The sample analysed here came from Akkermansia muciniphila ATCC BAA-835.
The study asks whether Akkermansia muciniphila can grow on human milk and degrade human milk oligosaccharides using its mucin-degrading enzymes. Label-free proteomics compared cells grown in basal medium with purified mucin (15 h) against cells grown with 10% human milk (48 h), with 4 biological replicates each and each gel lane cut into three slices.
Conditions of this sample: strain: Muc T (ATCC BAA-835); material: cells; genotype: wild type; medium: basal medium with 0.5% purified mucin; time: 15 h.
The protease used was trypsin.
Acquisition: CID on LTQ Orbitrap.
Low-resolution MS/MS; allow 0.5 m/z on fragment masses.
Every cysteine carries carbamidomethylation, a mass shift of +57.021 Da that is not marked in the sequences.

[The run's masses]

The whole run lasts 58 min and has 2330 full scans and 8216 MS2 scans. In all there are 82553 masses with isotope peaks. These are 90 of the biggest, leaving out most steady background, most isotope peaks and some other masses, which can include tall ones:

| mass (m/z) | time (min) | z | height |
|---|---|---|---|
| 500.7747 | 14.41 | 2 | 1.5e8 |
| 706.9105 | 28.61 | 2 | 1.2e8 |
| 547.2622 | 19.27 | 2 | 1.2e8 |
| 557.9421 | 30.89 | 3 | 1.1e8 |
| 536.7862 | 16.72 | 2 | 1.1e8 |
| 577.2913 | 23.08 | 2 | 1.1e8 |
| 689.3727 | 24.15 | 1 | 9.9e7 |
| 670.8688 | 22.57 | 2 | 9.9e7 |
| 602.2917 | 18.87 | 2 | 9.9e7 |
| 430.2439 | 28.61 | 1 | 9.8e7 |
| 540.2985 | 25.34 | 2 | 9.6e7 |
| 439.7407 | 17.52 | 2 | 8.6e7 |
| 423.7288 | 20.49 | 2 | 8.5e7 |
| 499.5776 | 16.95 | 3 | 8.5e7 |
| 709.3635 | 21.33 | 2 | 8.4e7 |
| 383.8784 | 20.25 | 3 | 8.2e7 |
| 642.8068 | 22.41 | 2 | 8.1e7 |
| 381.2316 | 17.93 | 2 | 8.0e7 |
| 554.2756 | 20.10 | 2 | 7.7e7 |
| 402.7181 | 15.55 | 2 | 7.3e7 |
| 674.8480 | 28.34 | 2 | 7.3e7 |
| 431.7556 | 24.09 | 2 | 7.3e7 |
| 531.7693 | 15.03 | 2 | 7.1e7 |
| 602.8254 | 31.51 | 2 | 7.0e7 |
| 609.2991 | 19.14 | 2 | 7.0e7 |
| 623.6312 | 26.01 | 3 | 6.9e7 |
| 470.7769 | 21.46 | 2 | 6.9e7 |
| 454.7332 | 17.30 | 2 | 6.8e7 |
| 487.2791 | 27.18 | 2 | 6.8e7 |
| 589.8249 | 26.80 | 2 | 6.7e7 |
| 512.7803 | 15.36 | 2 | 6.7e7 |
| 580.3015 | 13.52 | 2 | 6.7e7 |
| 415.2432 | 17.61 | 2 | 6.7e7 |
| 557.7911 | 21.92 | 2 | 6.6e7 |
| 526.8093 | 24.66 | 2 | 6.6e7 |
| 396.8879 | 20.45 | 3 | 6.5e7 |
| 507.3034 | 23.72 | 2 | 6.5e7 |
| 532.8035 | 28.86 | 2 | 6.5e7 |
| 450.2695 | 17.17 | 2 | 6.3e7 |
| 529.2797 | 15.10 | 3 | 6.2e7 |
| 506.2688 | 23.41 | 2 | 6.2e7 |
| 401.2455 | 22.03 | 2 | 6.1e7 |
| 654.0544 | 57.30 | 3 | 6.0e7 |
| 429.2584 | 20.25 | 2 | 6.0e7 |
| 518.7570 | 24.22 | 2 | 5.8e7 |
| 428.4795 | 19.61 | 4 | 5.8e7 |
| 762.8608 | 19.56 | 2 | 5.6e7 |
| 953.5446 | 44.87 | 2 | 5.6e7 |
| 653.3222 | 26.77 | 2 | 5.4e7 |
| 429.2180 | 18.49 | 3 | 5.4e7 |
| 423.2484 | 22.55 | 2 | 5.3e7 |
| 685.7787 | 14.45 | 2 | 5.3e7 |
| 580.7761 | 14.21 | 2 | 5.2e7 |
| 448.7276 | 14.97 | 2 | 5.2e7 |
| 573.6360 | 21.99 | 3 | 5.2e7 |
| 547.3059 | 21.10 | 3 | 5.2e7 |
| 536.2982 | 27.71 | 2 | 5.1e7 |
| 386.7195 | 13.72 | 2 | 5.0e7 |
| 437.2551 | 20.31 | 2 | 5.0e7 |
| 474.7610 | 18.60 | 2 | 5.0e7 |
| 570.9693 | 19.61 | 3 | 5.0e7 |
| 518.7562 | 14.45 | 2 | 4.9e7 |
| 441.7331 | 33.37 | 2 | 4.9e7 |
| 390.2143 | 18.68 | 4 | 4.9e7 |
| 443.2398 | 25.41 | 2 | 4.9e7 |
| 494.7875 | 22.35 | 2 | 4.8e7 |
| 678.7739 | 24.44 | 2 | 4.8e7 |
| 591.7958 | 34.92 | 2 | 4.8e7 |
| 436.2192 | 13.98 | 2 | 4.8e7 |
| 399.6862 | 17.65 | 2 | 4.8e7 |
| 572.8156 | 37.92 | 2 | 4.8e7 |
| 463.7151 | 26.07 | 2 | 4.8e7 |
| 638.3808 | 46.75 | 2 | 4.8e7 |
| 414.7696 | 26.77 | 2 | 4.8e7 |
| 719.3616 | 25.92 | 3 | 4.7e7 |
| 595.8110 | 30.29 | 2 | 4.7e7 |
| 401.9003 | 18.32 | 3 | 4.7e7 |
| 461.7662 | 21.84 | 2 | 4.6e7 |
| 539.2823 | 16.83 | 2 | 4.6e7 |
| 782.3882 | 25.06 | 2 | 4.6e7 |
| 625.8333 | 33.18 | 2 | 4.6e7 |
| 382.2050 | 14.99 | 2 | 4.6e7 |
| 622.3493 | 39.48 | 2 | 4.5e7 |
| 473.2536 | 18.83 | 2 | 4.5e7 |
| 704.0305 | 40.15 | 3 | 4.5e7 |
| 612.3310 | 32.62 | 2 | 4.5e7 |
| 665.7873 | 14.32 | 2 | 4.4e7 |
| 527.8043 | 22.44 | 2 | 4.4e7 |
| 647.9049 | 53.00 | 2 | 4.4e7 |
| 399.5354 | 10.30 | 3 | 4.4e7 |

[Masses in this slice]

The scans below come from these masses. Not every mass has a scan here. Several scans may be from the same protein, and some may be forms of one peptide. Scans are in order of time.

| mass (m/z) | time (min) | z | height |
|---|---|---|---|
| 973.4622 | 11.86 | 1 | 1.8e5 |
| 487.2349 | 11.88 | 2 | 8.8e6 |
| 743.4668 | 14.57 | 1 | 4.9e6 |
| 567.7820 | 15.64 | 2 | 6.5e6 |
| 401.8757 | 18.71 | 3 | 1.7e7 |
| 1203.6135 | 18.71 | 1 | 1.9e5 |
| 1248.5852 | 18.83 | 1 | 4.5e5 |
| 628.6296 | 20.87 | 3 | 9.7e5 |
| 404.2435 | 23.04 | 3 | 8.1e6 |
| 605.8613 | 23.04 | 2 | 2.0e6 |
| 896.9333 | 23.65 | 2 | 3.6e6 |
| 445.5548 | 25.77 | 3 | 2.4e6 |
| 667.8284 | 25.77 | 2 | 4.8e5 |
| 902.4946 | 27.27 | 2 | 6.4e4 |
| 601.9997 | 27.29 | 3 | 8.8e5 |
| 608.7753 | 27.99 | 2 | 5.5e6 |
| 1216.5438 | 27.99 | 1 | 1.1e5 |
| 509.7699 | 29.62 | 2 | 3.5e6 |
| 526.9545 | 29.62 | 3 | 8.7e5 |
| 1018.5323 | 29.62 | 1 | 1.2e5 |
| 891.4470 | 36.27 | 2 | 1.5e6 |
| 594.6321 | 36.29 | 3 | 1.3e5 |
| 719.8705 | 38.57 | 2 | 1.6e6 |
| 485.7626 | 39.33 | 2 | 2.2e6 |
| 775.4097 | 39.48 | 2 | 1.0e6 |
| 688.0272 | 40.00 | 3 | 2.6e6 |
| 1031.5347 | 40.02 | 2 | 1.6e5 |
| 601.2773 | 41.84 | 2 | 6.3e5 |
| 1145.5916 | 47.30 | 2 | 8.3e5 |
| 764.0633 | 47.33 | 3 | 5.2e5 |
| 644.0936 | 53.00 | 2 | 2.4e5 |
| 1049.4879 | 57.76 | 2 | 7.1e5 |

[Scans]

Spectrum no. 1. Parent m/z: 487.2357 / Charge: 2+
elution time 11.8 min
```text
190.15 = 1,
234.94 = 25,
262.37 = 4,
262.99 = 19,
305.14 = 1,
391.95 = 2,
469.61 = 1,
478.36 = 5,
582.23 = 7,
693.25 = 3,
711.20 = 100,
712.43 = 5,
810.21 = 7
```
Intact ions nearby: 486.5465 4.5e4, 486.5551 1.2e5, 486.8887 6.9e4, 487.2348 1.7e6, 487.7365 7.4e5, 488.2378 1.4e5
Interpretation: YVENYGTK
Conf.: secure
Source protein: Uncharacterized protein (Amuc_1412, B2UKW2)
Peak annotations: 305.14 (y3), 582.23 (y5), 711.20 (y6), 262.99 (b2), 693.25 (y6-H2O), 234.94 (a2)

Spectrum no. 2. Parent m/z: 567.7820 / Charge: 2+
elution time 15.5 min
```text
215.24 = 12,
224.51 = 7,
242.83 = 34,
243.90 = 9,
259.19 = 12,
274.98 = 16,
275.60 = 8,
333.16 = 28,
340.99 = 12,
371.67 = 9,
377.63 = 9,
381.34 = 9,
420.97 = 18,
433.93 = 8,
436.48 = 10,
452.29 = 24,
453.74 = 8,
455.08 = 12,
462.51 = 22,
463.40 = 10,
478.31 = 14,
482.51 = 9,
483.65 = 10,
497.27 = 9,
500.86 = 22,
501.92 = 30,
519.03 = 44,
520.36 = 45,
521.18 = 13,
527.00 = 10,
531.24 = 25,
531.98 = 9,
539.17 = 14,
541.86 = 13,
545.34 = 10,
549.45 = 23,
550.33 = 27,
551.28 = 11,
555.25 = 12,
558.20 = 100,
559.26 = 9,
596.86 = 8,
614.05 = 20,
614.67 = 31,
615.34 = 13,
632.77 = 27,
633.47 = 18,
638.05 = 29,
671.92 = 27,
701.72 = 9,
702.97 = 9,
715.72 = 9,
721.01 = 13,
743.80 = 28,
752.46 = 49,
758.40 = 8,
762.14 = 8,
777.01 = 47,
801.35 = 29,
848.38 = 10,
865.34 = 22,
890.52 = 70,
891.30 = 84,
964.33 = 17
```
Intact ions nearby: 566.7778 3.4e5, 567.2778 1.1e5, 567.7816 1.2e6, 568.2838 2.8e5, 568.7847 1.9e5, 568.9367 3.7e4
Interpretation: VAVLNCDSTR
Conf.: favoured
Source protein: Glycosyl hydrolase family 98 putative carbohydrate binding module (Amuc_1438, B2UKY7), if the peptide is right
Peak annotations: 478.31 (y4), 638.05 (y5), 752.46 (y6), 865.34 (y7), 964.33 (y8), 497.27 (b5)

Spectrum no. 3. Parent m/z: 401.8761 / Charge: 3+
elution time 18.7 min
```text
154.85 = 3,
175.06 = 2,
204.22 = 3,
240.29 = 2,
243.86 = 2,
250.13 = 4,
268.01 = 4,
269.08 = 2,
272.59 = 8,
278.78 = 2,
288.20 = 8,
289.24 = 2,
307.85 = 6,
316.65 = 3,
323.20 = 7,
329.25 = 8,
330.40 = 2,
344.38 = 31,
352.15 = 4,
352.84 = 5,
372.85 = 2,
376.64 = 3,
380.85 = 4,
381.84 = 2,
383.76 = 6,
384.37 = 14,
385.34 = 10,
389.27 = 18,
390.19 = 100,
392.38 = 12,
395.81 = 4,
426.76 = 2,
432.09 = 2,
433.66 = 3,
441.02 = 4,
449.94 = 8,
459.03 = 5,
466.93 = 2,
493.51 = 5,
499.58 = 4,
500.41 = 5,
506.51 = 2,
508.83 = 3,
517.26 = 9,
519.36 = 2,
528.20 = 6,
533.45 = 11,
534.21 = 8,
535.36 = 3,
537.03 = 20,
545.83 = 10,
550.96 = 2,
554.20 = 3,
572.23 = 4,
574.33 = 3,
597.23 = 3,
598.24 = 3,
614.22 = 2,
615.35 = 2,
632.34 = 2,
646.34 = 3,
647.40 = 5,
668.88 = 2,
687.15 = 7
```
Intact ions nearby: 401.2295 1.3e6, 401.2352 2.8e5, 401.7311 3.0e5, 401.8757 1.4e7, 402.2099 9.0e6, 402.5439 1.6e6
Interpretation: LSHSFDQTLR
Conf.: secure
Source protein: Uncharacterized protein (Amuc_1412, B2UKW2)
Peak annotations: 175.06 (y1), 288.20 (y2), 389.27 (y3), 517.26 (y4), 632.34 (y5), 390.19 (y6++), 545.83 (y9++), 572.23 (b5), 687.15 (b6), 344.38 (b6++)

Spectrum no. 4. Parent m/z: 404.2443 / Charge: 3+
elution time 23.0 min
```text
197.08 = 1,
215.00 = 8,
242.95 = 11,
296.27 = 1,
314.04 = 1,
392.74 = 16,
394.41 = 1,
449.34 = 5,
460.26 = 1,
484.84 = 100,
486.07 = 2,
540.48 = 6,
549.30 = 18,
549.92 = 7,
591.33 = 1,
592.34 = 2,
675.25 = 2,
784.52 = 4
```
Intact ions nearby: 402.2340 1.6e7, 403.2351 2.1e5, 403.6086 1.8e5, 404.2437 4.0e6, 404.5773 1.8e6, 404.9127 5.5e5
Interpretation: LEAIPVKDGLR
Conf.: secure
Source protein: Glycosyl hydrolase family 98 putative carbohydrate binding module (Amuc_1438, B2UKY7)
Peak annotations: 784.52 (y7), 392.74 (y7++), 449.34 (y8++), 484.84 (y9++), 549.30 (y10++), 242.95 (b2), 540.48 (y10-H2O++), 215.00 (a2)

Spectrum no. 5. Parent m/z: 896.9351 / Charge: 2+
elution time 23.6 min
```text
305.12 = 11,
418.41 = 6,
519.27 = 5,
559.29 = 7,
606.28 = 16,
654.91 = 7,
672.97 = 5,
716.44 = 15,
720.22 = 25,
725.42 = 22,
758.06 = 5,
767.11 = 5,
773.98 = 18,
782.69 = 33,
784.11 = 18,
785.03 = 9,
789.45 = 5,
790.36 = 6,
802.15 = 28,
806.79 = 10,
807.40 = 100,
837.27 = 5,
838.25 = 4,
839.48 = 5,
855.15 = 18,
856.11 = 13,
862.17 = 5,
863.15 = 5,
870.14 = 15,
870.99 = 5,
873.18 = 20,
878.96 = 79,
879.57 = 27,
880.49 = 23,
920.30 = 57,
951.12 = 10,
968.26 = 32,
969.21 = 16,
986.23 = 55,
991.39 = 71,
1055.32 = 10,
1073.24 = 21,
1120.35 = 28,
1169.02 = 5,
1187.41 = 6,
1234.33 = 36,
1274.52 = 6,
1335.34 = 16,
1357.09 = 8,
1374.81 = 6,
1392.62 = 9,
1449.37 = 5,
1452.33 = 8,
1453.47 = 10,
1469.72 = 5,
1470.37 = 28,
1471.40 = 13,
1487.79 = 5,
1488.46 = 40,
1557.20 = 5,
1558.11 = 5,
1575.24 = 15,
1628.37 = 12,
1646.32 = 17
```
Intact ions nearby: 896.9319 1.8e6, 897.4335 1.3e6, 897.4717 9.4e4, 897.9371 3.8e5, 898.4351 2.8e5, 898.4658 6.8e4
Interpretation: DLDGGTNEALSNSTLSAK
Conf.: secure
Source protein: Uncharacterized protein (Amuc_1412, B2UKW2)
Peak annotations: 305.12 (y3), 519.27 (y5), 606.28 (y6), 720.22 (y7), 807.40 (y8), 920.30 (y9), 991.39 (y10), 1120.35 (y11), 1234.33 (y12), 1335.34 (y13), 1392.62 (y14), 725.42 (y15++), 782.69 (y16++), 839.48 (y17++), 672.97 (b7), 802.15 (b8), 873.18 (b9), 986.23 (b10), 1073.24 (b11), 1187.41 (b12), 1274.52 (b13), 1488.46 (b15), 784.11 (b8-H2O), 855.15 (b9-H2O), 968.26 (b10-H2O), 1055.32 (b11-H2O)

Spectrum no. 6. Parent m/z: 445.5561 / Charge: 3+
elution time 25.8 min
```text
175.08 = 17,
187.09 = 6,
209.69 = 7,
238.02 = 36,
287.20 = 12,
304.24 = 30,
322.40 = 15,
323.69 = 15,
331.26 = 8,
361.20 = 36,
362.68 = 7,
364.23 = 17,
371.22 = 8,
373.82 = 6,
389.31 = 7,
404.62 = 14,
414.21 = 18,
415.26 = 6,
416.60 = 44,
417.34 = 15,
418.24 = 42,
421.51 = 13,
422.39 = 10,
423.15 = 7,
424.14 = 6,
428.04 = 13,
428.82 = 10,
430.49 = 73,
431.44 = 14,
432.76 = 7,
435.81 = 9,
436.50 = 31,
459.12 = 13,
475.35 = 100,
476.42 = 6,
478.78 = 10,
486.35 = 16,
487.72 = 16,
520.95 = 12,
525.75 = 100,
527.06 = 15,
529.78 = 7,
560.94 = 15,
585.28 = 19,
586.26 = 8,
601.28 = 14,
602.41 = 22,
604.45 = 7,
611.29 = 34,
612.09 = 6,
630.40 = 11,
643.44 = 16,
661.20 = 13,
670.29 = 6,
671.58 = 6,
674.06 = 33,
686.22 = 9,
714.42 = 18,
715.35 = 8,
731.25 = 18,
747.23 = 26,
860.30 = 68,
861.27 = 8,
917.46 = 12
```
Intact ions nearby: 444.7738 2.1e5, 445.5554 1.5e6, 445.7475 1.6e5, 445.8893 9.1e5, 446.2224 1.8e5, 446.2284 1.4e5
Interpretation: IYHIFGEGGGER
Conf.: secure
Source protein: Iron-sulfur cluster carrier protein (Amuc_2037, B2UP76)
Peak annotations: 175.08 (y1), 304.24 (y2), 361.20 (y3), 418.24 (y4), 209.69 (y4++), 475.35 (y5), 238.02 (y5++), 604.45 (y6), 661.20 (y7), 331.26 (y7++), 404.62 (y8++), 529.78 (y10++), 611.29 (y11++), 414.21 (b3), 731.25 (b6), 860.30 (b7), 430.49 (b7++), 917.46 (b8), 459.12 (b8++), 487.72 (b9++), 287.20 (y2-NH3), 478.78 (b9-H2O++), 415.26 (b3 M+1), 476.42 (y5 M+1), 861.27 (b7 M+1)

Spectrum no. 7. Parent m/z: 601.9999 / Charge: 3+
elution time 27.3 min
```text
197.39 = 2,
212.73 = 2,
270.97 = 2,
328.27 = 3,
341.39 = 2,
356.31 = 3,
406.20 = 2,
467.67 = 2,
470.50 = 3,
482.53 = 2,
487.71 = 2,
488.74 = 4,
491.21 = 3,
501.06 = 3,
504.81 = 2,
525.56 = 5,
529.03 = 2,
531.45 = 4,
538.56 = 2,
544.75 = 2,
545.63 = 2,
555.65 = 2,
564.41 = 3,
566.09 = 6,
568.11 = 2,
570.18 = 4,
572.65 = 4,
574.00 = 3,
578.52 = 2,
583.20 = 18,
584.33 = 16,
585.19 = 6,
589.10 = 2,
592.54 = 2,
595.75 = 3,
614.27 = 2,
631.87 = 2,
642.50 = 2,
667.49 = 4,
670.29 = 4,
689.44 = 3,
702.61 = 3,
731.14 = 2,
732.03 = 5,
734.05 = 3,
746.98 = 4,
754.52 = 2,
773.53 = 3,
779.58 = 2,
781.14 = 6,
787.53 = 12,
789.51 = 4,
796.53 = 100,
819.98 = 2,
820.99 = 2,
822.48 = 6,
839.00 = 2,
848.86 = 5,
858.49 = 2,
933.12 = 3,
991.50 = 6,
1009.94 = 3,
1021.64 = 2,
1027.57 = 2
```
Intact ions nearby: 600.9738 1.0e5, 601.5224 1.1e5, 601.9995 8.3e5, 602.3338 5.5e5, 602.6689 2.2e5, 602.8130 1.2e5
Interpretation: LVEEAPTLVVGTPDHVK
Conf.: probable
Source protein: Exopolysaccharide biosynthesis polyprenyl glycosylphosphotransferase (Amuc_0968, B2UQR5)
Peak annotations: 583.20 (y11++), 667.49 (y13++), 732.03 (y14++), 796.53 (y15++), 787.53 (y15-H2O++)

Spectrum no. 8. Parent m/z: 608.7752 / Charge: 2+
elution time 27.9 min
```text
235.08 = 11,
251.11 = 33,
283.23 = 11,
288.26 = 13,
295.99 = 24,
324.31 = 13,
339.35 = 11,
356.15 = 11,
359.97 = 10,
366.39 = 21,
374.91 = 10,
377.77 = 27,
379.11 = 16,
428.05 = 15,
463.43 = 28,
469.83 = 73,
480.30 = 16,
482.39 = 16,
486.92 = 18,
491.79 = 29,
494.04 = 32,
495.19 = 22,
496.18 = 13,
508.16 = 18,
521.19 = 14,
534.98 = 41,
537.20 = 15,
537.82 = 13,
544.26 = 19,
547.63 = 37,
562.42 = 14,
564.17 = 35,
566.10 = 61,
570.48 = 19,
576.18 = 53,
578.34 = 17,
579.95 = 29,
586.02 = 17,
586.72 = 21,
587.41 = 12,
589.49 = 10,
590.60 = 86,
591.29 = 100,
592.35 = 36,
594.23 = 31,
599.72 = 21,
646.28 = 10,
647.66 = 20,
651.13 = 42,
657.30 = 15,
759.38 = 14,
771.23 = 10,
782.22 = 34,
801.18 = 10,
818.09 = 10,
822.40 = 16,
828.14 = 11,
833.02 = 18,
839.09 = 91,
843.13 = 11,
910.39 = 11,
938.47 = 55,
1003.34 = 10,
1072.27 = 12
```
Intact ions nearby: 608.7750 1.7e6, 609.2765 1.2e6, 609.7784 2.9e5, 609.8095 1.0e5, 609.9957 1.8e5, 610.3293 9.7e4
Interpretation: DYVGMNFTNR
Conf.: secure
Source protein: Uncharacterized protein (Amuc_1412, B2UKW2)
Peak annotations: 537.20 (y4), 651.13 (y5), 782.22 (y6), 839.09 (y7), 938.47 (y8), 469.83 (y8++), 566.10 (b5), 359.97 (b3-H2O), 251.11 (a2), 599.72 (prec-H2O++)

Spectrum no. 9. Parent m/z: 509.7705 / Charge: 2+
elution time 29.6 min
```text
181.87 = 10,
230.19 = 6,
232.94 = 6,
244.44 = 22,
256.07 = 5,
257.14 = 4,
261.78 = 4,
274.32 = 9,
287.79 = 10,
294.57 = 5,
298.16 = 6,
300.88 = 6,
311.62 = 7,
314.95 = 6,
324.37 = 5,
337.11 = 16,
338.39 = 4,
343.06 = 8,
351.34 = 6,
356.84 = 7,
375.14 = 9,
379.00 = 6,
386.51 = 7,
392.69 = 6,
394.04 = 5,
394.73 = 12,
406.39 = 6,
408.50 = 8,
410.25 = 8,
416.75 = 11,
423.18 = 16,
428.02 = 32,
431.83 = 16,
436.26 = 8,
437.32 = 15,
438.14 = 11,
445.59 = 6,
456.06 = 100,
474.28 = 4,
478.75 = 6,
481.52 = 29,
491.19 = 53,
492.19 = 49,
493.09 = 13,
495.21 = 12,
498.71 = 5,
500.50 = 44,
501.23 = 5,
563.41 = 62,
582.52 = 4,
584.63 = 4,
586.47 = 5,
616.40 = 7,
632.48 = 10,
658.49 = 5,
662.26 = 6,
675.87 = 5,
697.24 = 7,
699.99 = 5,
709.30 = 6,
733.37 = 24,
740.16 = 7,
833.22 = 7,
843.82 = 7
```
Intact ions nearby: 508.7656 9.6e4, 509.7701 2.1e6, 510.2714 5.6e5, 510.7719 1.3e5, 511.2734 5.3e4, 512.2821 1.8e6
Interpretation: ADVGLPFGSR
Conf.: secure
Source protein: Glycosyl hydrolase family 98 putative carbohydrate binding module (Amuc_1438, B2UKY7)
Peak annotations: 563.41 (y5), 733.37 (y7), 416.75 (y8++), 343.06 (b4), 456.06 (b5), 500.50 (prec-H2O++)

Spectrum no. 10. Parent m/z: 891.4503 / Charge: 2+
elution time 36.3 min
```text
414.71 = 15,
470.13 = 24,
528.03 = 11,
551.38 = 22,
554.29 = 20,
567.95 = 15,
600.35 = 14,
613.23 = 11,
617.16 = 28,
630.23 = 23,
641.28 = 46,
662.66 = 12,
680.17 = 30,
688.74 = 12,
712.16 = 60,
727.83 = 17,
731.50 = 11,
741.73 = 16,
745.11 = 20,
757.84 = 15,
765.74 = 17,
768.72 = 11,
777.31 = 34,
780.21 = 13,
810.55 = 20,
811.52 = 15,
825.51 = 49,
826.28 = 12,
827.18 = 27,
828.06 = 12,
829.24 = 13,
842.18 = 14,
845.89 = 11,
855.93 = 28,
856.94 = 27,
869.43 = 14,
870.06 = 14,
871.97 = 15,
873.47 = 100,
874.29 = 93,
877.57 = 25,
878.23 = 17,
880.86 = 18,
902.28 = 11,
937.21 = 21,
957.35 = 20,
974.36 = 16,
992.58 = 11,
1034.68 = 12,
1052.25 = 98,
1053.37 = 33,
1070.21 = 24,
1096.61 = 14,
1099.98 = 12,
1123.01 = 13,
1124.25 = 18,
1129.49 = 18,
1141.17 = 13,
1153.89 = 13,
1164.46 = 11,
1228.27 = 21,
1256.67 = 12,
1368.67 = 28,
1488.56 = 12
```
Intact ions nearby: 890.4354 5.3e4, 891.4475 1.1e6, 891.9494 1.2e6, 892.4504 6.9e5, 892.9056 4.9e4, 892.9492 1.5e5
Interpretation: VSLNCGVNLIASDYTR
Conf.: secure
Source protein: Uncharacterized protein (Amuc_1412, B2UKW2)
Peak annotations: 554.29 (y4), 641.28 (y5), 712.16 (y6), 825.51 (y7), 1052.25 (y9), 1368.67 (y12), 741.73 (y13++), 957.35 (b9), 613.23 (b6-H2O), 827.18 (b8-NH3), 1488.56 (b14-H2O), 828.06 (b8-NH3 M+1), 1053.37 (y9 M+1)

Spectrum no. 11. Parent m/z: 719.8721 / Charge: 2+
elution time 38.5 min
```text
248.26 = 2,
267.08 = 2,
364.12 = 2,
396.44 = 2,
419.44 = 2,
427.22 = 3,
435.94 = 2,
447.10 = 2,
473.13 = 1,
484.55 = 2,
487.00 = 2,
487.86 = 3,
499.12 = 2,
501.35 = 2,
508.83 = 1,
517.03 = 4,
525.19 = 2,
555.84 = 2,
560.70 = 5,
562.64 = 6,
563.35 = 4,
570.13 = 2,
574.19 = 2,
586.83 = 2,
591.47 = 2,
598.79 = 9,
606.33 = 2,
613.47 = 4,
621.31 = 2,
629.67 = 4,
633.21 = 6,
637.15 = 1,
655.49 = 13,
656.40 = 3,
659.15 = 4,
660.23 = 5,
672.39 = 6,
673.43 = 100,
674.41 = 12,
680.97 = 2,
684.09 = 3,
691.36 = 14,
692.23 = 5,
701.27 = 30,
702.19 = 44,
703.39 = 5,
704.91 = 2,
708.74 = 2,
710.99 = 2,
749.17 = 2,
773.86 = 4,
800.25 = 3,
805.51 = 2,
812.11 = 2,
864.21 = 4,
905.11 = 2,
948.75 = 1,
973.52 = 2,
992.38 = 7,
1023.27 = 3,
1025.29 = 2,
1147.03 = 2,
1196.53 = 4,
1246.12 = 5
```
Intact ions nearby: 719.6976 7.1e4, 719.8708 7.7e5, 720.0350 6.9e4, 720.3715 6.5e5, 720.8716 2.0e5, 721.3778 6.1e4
Interpretation: ELGFTQNDFIVR
Conf.: probable
Source protein: Histidine--tRNA ligase (Amuc_1397, B2UKU8)
Peak annotations: 992.38 (y8), 1196.53 (y10), 598.79 (y10++), 655.49 (y11++)

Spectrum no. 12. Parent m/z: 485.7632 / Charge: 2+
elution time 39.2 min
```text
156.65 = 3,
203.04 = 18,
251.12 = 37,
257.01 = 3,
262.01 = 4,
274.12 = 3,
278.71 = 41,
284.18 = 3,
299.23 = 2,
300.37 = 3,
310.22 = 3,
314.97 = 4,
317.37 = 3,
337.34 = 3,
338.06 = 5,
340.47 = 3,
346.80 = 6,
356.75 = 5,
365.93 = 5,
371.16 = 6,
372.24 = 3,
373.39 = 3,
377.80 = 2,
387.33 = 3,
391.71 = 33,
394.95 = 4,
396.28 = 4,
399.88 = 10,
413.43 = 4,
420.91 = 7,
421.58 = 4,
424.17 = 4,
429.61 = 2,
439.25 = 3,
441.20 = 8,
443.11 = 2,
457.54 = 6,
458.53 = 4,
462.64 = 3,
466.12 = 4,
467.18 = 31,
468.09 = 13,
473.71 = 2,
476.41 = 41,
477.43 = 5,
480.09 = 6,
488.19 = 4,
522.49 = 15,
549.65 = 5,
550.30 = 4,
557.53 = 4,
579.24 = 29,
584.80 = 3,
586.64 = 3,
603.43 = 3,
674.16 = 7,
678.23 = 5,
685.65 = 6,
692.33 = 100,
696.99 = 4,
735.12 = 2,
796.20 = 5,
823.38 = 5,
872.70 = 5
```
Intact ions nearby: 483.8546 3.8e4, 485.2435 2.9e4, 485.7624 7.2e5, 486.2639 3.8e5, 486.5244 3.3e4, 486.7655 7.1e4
Interpretation: FMLGTFVR
Conf.: secure
Source protein: Uncharacterized protein (Amuc_1412, B2UKW2)
Peak annotations: 274.12 (y2), 579.24 (y5), 692.33 (y6), 823.38 (y7), 278.71 (b2), 796.20 (b7), 257.01 (y2-NH3), 251.12 (a2), 476.41 (prec-H2O++)

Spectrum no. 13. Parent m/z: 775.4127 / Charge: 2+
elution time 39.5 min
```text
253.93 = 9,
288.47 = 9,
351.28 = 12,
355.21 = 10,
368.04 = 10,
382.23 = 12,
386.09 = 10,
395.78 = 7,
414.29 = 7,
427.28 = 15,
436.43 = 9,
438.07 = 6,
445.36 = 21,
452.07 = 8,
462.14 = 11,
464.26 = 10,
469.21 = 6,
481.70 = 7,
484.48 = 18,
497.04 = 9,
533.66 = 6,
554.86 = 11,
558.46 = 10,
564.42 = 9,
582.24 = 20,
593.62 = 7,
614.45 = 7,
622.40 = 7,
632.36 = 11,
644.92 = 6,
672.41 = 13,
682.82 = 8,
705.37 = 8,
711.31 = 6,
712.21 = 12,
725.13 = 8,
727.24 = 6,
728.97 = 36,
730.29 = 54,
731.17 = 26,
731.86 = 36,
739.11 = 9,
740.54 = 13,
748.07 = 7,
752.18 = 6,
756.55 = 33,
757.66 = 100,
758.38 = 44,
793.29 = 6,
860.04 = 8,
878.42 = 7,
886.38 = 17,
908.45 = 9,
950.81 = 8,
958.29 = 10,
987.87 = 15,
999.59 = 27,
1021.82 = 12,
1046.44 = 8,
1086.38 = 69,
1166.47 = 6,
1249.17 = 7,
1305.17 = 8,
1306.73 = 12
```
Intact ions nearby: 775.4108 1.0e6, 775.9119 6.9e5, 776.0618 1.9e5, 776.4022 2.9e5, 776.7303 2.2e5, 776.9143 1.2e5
Interpretation: DQGYSVDLPLTLTK
Conf.: probable
Source protein: Histidine--tRNA ligase (Amuc_1397, B2UKU8)
Peak annotations: 462.14 (y4), 672.41 (y6), 999.59 (y9), 1306.73 (y12), 464.26 (b4), 878.42 (b8), 644.92 (y12-H2O++), 632.36 (b6-H2O), 622.40 (a6)

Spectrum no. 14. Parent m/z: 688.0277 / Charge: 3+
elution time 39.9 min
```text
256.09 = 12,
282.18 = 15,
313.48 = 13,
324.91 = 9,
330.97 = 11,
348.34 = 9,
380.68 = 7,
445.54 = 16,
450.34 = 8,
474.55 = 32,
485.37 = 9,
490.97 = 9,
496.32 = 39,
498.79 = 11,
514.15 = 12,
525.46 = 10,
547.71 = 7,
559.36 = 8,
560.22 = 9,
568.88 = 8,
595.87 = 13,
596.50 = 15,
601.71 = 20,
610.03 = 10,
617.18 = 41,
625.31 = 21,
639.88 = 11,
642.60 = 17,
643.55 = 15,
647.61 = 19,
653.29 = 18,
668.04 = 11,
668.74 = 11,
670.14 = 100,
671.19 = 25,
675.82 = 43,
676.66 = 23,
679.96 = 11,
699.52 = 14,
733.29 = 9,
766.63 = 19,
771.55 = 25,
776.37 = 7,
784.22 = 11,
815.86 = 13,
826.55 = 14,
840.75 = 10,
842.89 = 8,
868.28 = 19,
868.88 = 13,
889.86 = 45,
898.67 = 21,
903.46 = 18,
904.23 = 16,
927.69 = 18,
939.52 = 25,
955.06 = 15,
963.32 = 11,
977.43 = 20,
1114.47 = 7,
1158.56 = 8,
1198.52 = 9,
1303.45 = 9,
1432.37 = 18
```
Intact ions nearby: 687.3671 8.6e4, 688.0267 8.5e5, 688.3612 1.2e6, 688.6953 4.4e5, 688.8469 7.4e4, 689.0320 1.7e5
Interpretation: AIAAGITPIFCIGETKDER
Conf.: probable
Source protein: Triosephosphate isomerase (tpiA, B2UP29)
Peak annotations: 324.91 (y5++), 474.55 (y8++), 733.29 (y12++), 868.88 (y15++), 939.52 (y17++), 256.09 (b3), 675.82 (y11-NH3++ or y11-H2O++)

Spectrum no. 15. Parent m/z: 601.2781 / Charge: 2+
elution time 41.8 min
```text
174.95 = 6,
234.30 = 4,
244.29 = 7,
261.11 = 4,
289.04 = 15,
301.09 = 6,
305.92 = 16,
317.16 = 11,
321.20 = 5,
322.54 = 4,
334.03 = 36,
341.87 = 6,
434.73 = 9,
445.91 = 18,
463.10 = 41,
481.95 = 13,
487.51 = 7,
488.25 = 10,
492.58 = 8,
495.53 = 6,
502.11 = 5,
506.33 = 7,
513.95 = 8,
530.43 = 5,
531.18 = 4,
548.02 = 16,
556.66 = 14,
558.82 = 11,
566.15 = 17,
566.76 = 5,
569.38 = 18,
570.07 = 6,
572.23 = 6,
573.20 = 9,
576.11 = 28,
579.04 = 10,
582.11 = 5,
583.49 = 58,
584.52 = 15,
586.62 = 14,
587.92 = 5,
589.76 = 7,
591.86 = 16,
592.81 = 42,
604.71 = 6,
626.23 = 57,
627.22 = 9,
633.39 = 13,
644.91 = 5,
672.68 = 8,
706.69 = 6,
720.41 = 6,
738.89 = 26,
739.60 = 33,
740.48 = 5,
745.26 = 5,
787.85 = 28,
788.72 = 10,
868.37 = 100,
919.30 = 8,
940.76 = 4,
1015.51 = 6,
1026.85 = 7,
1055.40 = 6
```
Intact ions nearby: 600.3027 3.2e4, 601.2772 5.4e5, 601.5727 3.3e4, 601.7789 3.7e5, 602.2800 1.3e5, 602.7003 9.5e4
Interpretation: WFEIGSCFR
Conf.: secure
Source protein: Histidine--tRNA ligase (Amuc_1397, B2UKU8)
Peak annotations: 174.95 (y1), 481.95 (y3), 569.38 (y4), 626.23 (y5), 739.60 (y6), 868.37 (y7), 434.73 (y7++), 1015.51 (y8), 334.03 (b2), 463.10 (b3), 576.11 (b4), 633.39 (b5), 720.41 (b6), 305.92 (a2), 627.22 (y5 M+1), 740.48 (y6 M+1)

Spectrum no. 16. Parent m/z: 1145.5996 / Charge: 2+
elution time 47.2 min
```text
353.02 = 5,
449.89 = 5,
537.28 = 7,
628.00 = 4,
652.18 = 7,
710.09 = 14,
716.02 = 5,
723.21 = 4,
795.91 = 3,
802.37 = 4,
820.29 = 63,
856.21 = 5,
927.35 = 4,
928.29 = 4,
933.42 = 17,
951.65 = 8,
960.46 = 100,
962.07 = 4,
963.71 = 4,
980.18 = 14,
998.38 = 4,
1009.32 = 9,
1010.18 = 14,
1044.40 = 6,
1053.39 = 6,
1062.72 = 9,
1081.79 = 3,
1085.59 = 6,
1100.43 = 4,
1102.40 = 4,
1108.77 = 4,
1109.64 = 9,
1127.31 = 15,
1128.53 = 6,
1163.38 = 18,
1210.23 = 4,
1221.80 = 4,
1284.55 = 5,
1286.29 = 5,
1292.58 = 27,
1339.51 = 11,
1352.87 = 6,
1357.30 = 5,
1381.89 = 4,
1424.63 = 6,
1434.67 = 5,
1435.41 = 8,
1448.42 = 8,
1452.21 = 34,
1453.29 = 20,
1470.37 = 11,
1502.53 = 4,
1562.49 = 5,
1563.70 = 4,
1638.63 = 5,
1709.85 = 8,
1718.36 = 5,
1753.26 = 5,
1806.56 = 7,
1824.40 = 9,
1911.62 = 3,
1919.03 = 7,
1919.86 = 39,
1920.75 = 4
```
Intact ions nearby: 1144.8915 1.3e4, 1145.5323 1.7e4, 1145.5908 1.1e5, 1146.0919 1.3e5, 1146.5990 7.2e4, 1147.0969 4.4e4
Interpretation: LASVPLFNGVETELPADASFGR
Conf.: probable
Source protein: Glycosyl hydrolase family 98 putative carbohydrate binding module (Amuc_1438, B2UKY7)
Peak annotations: 537.28 (y5), 652.18 (y6), 723.21 (y7), 820.29 (y8), 933.42 (y9), 1062.72 (y10), 1163.38 (y11), 1292.58 (y12), 1562.49 (y15), 1709.85 (y16), 1919.86 (y18), 960.46 (y18++), 1010.18 (y19++), 1053.39 (y20++), 998.38 (b10), 1127.31 (b11), 1638.63 (b16), 802.37 (y8-H2O), 951.65 (y18-H2O++), 353.02 (b4-H2O), 1109.64 (b11-H2O), 1339.51 (b13-H2O), 1920.75 (y18 M+1)

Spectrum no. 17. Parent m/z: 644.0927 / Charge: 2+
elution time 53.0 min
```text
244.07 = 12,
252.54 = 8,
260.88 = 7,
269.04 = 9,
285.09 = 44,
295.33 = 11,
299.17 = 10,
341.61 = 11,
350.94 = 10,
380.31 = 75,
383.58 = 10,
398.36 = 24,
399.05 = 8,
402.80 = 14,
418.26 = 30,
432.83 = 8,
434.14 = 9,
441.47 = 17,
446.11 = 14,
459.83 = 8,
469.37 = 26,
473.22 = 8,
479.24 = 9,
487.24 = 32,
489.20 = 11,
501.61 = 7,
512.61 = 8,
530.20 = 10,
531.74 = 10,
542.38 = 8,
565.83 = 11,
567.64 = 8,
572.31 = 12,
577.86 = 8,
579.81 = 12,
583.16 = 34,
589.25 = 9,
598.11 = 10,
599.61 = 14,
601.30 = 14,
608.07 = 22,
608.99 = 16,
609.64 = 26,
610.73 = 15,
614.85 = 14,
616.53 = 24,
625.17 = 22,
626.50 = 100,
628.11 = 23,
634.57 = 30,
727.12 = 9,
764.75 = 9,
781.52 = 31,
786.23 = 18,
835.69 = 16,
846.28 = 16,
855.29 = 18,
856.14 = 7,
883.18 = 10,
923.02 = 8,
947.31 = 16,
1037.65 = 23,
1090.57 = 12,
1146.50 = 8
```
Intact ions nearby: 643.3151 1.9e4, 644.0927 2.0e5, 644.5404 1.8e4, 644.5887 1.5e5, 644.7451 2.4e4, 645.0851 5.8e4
Interpretation: unknown

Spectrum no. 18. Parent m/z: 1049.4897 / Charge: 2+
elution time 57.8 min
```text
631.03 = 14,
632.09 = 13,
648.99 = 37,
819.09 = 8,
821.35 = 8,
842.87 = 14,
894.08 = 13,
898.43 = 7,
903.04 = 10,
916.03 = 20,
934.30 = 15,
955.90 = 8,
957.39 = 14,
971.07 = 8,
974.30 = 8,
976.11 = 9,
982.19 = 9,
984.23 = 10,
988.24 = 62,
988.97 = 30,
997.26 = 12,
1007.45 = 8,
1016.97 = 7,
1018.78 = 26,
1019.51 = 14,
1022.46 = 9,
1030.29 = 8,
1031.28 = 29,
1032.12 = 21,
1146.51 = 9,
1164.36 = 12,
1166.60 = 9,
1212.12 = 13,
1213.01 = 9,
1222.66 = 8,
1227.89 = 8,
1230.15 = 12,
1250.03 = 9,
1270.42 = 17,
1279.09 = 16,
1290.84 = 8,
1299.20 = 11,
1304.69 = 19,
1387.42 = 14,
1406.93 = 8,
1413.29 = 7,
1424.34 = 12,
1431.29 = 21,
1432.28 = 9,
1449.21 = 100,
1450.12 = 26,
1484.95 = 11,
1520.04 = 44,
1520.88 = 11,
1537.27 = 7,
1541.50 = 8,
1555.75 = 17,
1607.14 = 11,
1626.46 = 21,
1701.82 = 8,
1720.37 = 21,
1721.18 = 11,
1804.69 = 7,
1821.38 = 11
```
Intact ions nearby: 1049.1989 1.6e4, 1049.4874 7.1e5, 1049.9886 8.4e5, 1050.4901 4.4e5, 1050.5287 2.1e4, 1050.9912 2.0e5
Interpretation: TSSPVAMDDLFDAVASLTGSN
Conf.: secure
Source protein: Histidine--tRNA ligase (Amuc_1397, B2UKU8)
Peak annotations: 648.99 (y7), 819.09 (y9), 934.30 (y10), 1424.34 (y14), 1626.46 (y16), 1016.97 (b10), 1164.36 (b11), 1279.09 (b12), 1449.21 (b14), 1720.37 (b17), 631.03 (y7-H2O), 1537.27 (y15-H2O), 1431.29 (b14-H2O), 1432.28 (b14-H2O M+1), 1450.12 (b14 M+1), 1721.18 (b17 M+1)

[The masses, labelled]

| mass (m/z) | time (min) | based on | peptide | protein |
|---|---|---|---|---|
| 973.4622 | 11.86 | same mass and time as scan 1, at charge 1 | YVENYGTK | Uncharacterized protein (B2UKW2) |
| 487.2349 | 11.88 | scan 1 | YVENYGTK | Uncharacterized protein (B2UKW2) |
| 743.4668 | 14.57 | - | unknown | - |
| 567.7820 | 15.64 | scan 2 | VAVLNCDSTR (uncertain) | Glycosyl hydrolase family 98 putative carbohydrate binding module (B2UKY7), if the peptide is right |
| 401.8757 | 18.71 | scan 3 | LSHSFDQTLR | Uncharacterized protein (B2UKW2) |
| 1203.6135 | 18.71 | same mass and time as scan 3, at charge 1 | LSHSFDQTLR | Uncharacterized protein (B2UKW2) |
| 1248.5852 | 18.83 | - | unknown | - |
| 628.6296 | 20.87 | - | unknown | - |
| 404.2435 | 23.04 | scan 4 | LEAIPVKDGLR | Glycosyl hydrolase family 98 putative carbohydrate binding module (B2UKY7) |
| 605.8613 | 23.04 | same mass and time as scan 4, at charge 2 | LEAIPVKDGLR | Glycosyl hydrolase family 98 putative carbohydrate binding module (B2UKY7) |
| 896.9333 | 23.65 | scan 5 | DLDGGTNEALSNSTLSAK | Uncharacterized protein (B2UKW2) |
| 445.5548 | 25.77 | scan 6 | IYHIFGEGGGER | Iron-sulfur cluster carrier protein (B2UP76) |
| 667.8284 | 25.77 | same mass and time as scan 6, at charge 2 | IYHIFGEGGGER | Iron-sulfur cluster carrier protein (B2UP76) |
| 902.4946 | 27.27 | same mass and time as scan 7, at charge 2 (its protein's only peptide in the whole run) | LVEEAPTLVVGTPDHVK | Exopolysaccharide biosynthesis polyprenyl glycosylphosphotransferase (B2UQR5) (rests on one peptide) |
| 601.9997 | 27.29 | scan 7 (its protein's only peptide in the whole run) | LVEEAPTLVVGTPDHVK | Exopolysaccharide biosynthesis polyprenyl glycosylphosphotransferase (B2UQR5) (rests on one peptide) |
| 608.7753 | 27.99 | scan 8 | DYVGMNFTNR | Uncharacterized protein (B2UKW2) |
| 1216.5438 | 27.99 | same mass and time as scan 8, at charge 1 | DYVGMNFTNR | Uncharacterized protein (B2UKW2) |
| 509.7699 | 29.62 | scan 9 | ADVGLPFGSR | Glycosyl hydrolase family 98 putative carbohydrate binding module (B2UKY7) |
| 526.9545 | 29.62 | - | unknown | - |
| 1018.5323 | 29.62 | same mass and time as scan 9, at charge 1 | ADVGLPFGSR | Glycosyl hydrolase family 98 putative carbohydrate binding module (B2UKY7) |
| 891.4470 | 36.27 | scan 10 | VSLNCGVNLIASDYTR | Uncharacterized protein (B2UKW2) |
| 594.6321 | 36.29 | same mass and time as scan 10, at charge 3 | VSLNCGVNLIASDYTR | Uncharacterized protein (B2UKW2) |
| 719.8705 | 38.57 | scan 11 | ELGFTQNDFIVR | Histidine--tRNA ligase (B2UKU8) |
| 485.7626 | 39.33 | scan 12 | FMLGTFVR | Uncharacterized protein (B2UKW2) |
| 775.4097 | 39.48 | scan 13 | DQGYSVDLPLTLTK | Histidine--tRNA ligase (B2UKU8) |
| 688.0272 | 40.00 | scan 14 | AIAAGITPIFCIGETKDER | tpiA |
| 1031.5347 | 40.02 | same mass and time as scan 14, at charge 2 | AIAAGITPIFCIGETKDER | tpiA |
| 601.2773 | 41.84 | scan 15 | WFEIGSCFR | Histidine--tRNA ligase (B2UKU8) |
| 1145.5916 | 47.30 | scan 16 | LASVPLFNGVETELPADASFGR | Glycosyl hydrolase family 98 putative carbohydrate binding module (B2UKY7) |
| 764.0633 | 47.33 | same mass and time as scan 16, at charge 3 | LASVPLFNGVETELPADASFGR | Glycosyl hydrolase family 98 putative carbohydrate binding module (B2UKY7) |
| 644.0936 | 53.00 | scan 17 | unknown | - |
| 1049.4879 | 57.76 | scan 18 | TSSPVAMDDLFDAVASLTGSN | Histidine--tRNA ligase (B2UKU8) |

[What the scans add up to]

- Scans 1, 3, 5, 8, 10 and 12: 6 peptides of Uncharacterized protein (Amuc_1412, B2UKW2). These scans cover residues 97-124, 193-202, 257-264, 281-288 and 325-340 of its 404 residues.
- Scans 4, 9 and 16: 3 peptides of Glycosyl hydrolase family 98 putative carbohydrate binding module (Amuc_1438, B2UKY7). These scans cover residues 302-323, 336-346 and 567-576 of its 639 residues. Scan 2 may belong here too.
- Scans 11, 13, 15 and 18: 4 peptides of Histidine--tRNA ligase (Amuc_1397, B2UKU8). These scans cover residues 103-111, 152-163, 356-369 and 404-424 of its 424 residues.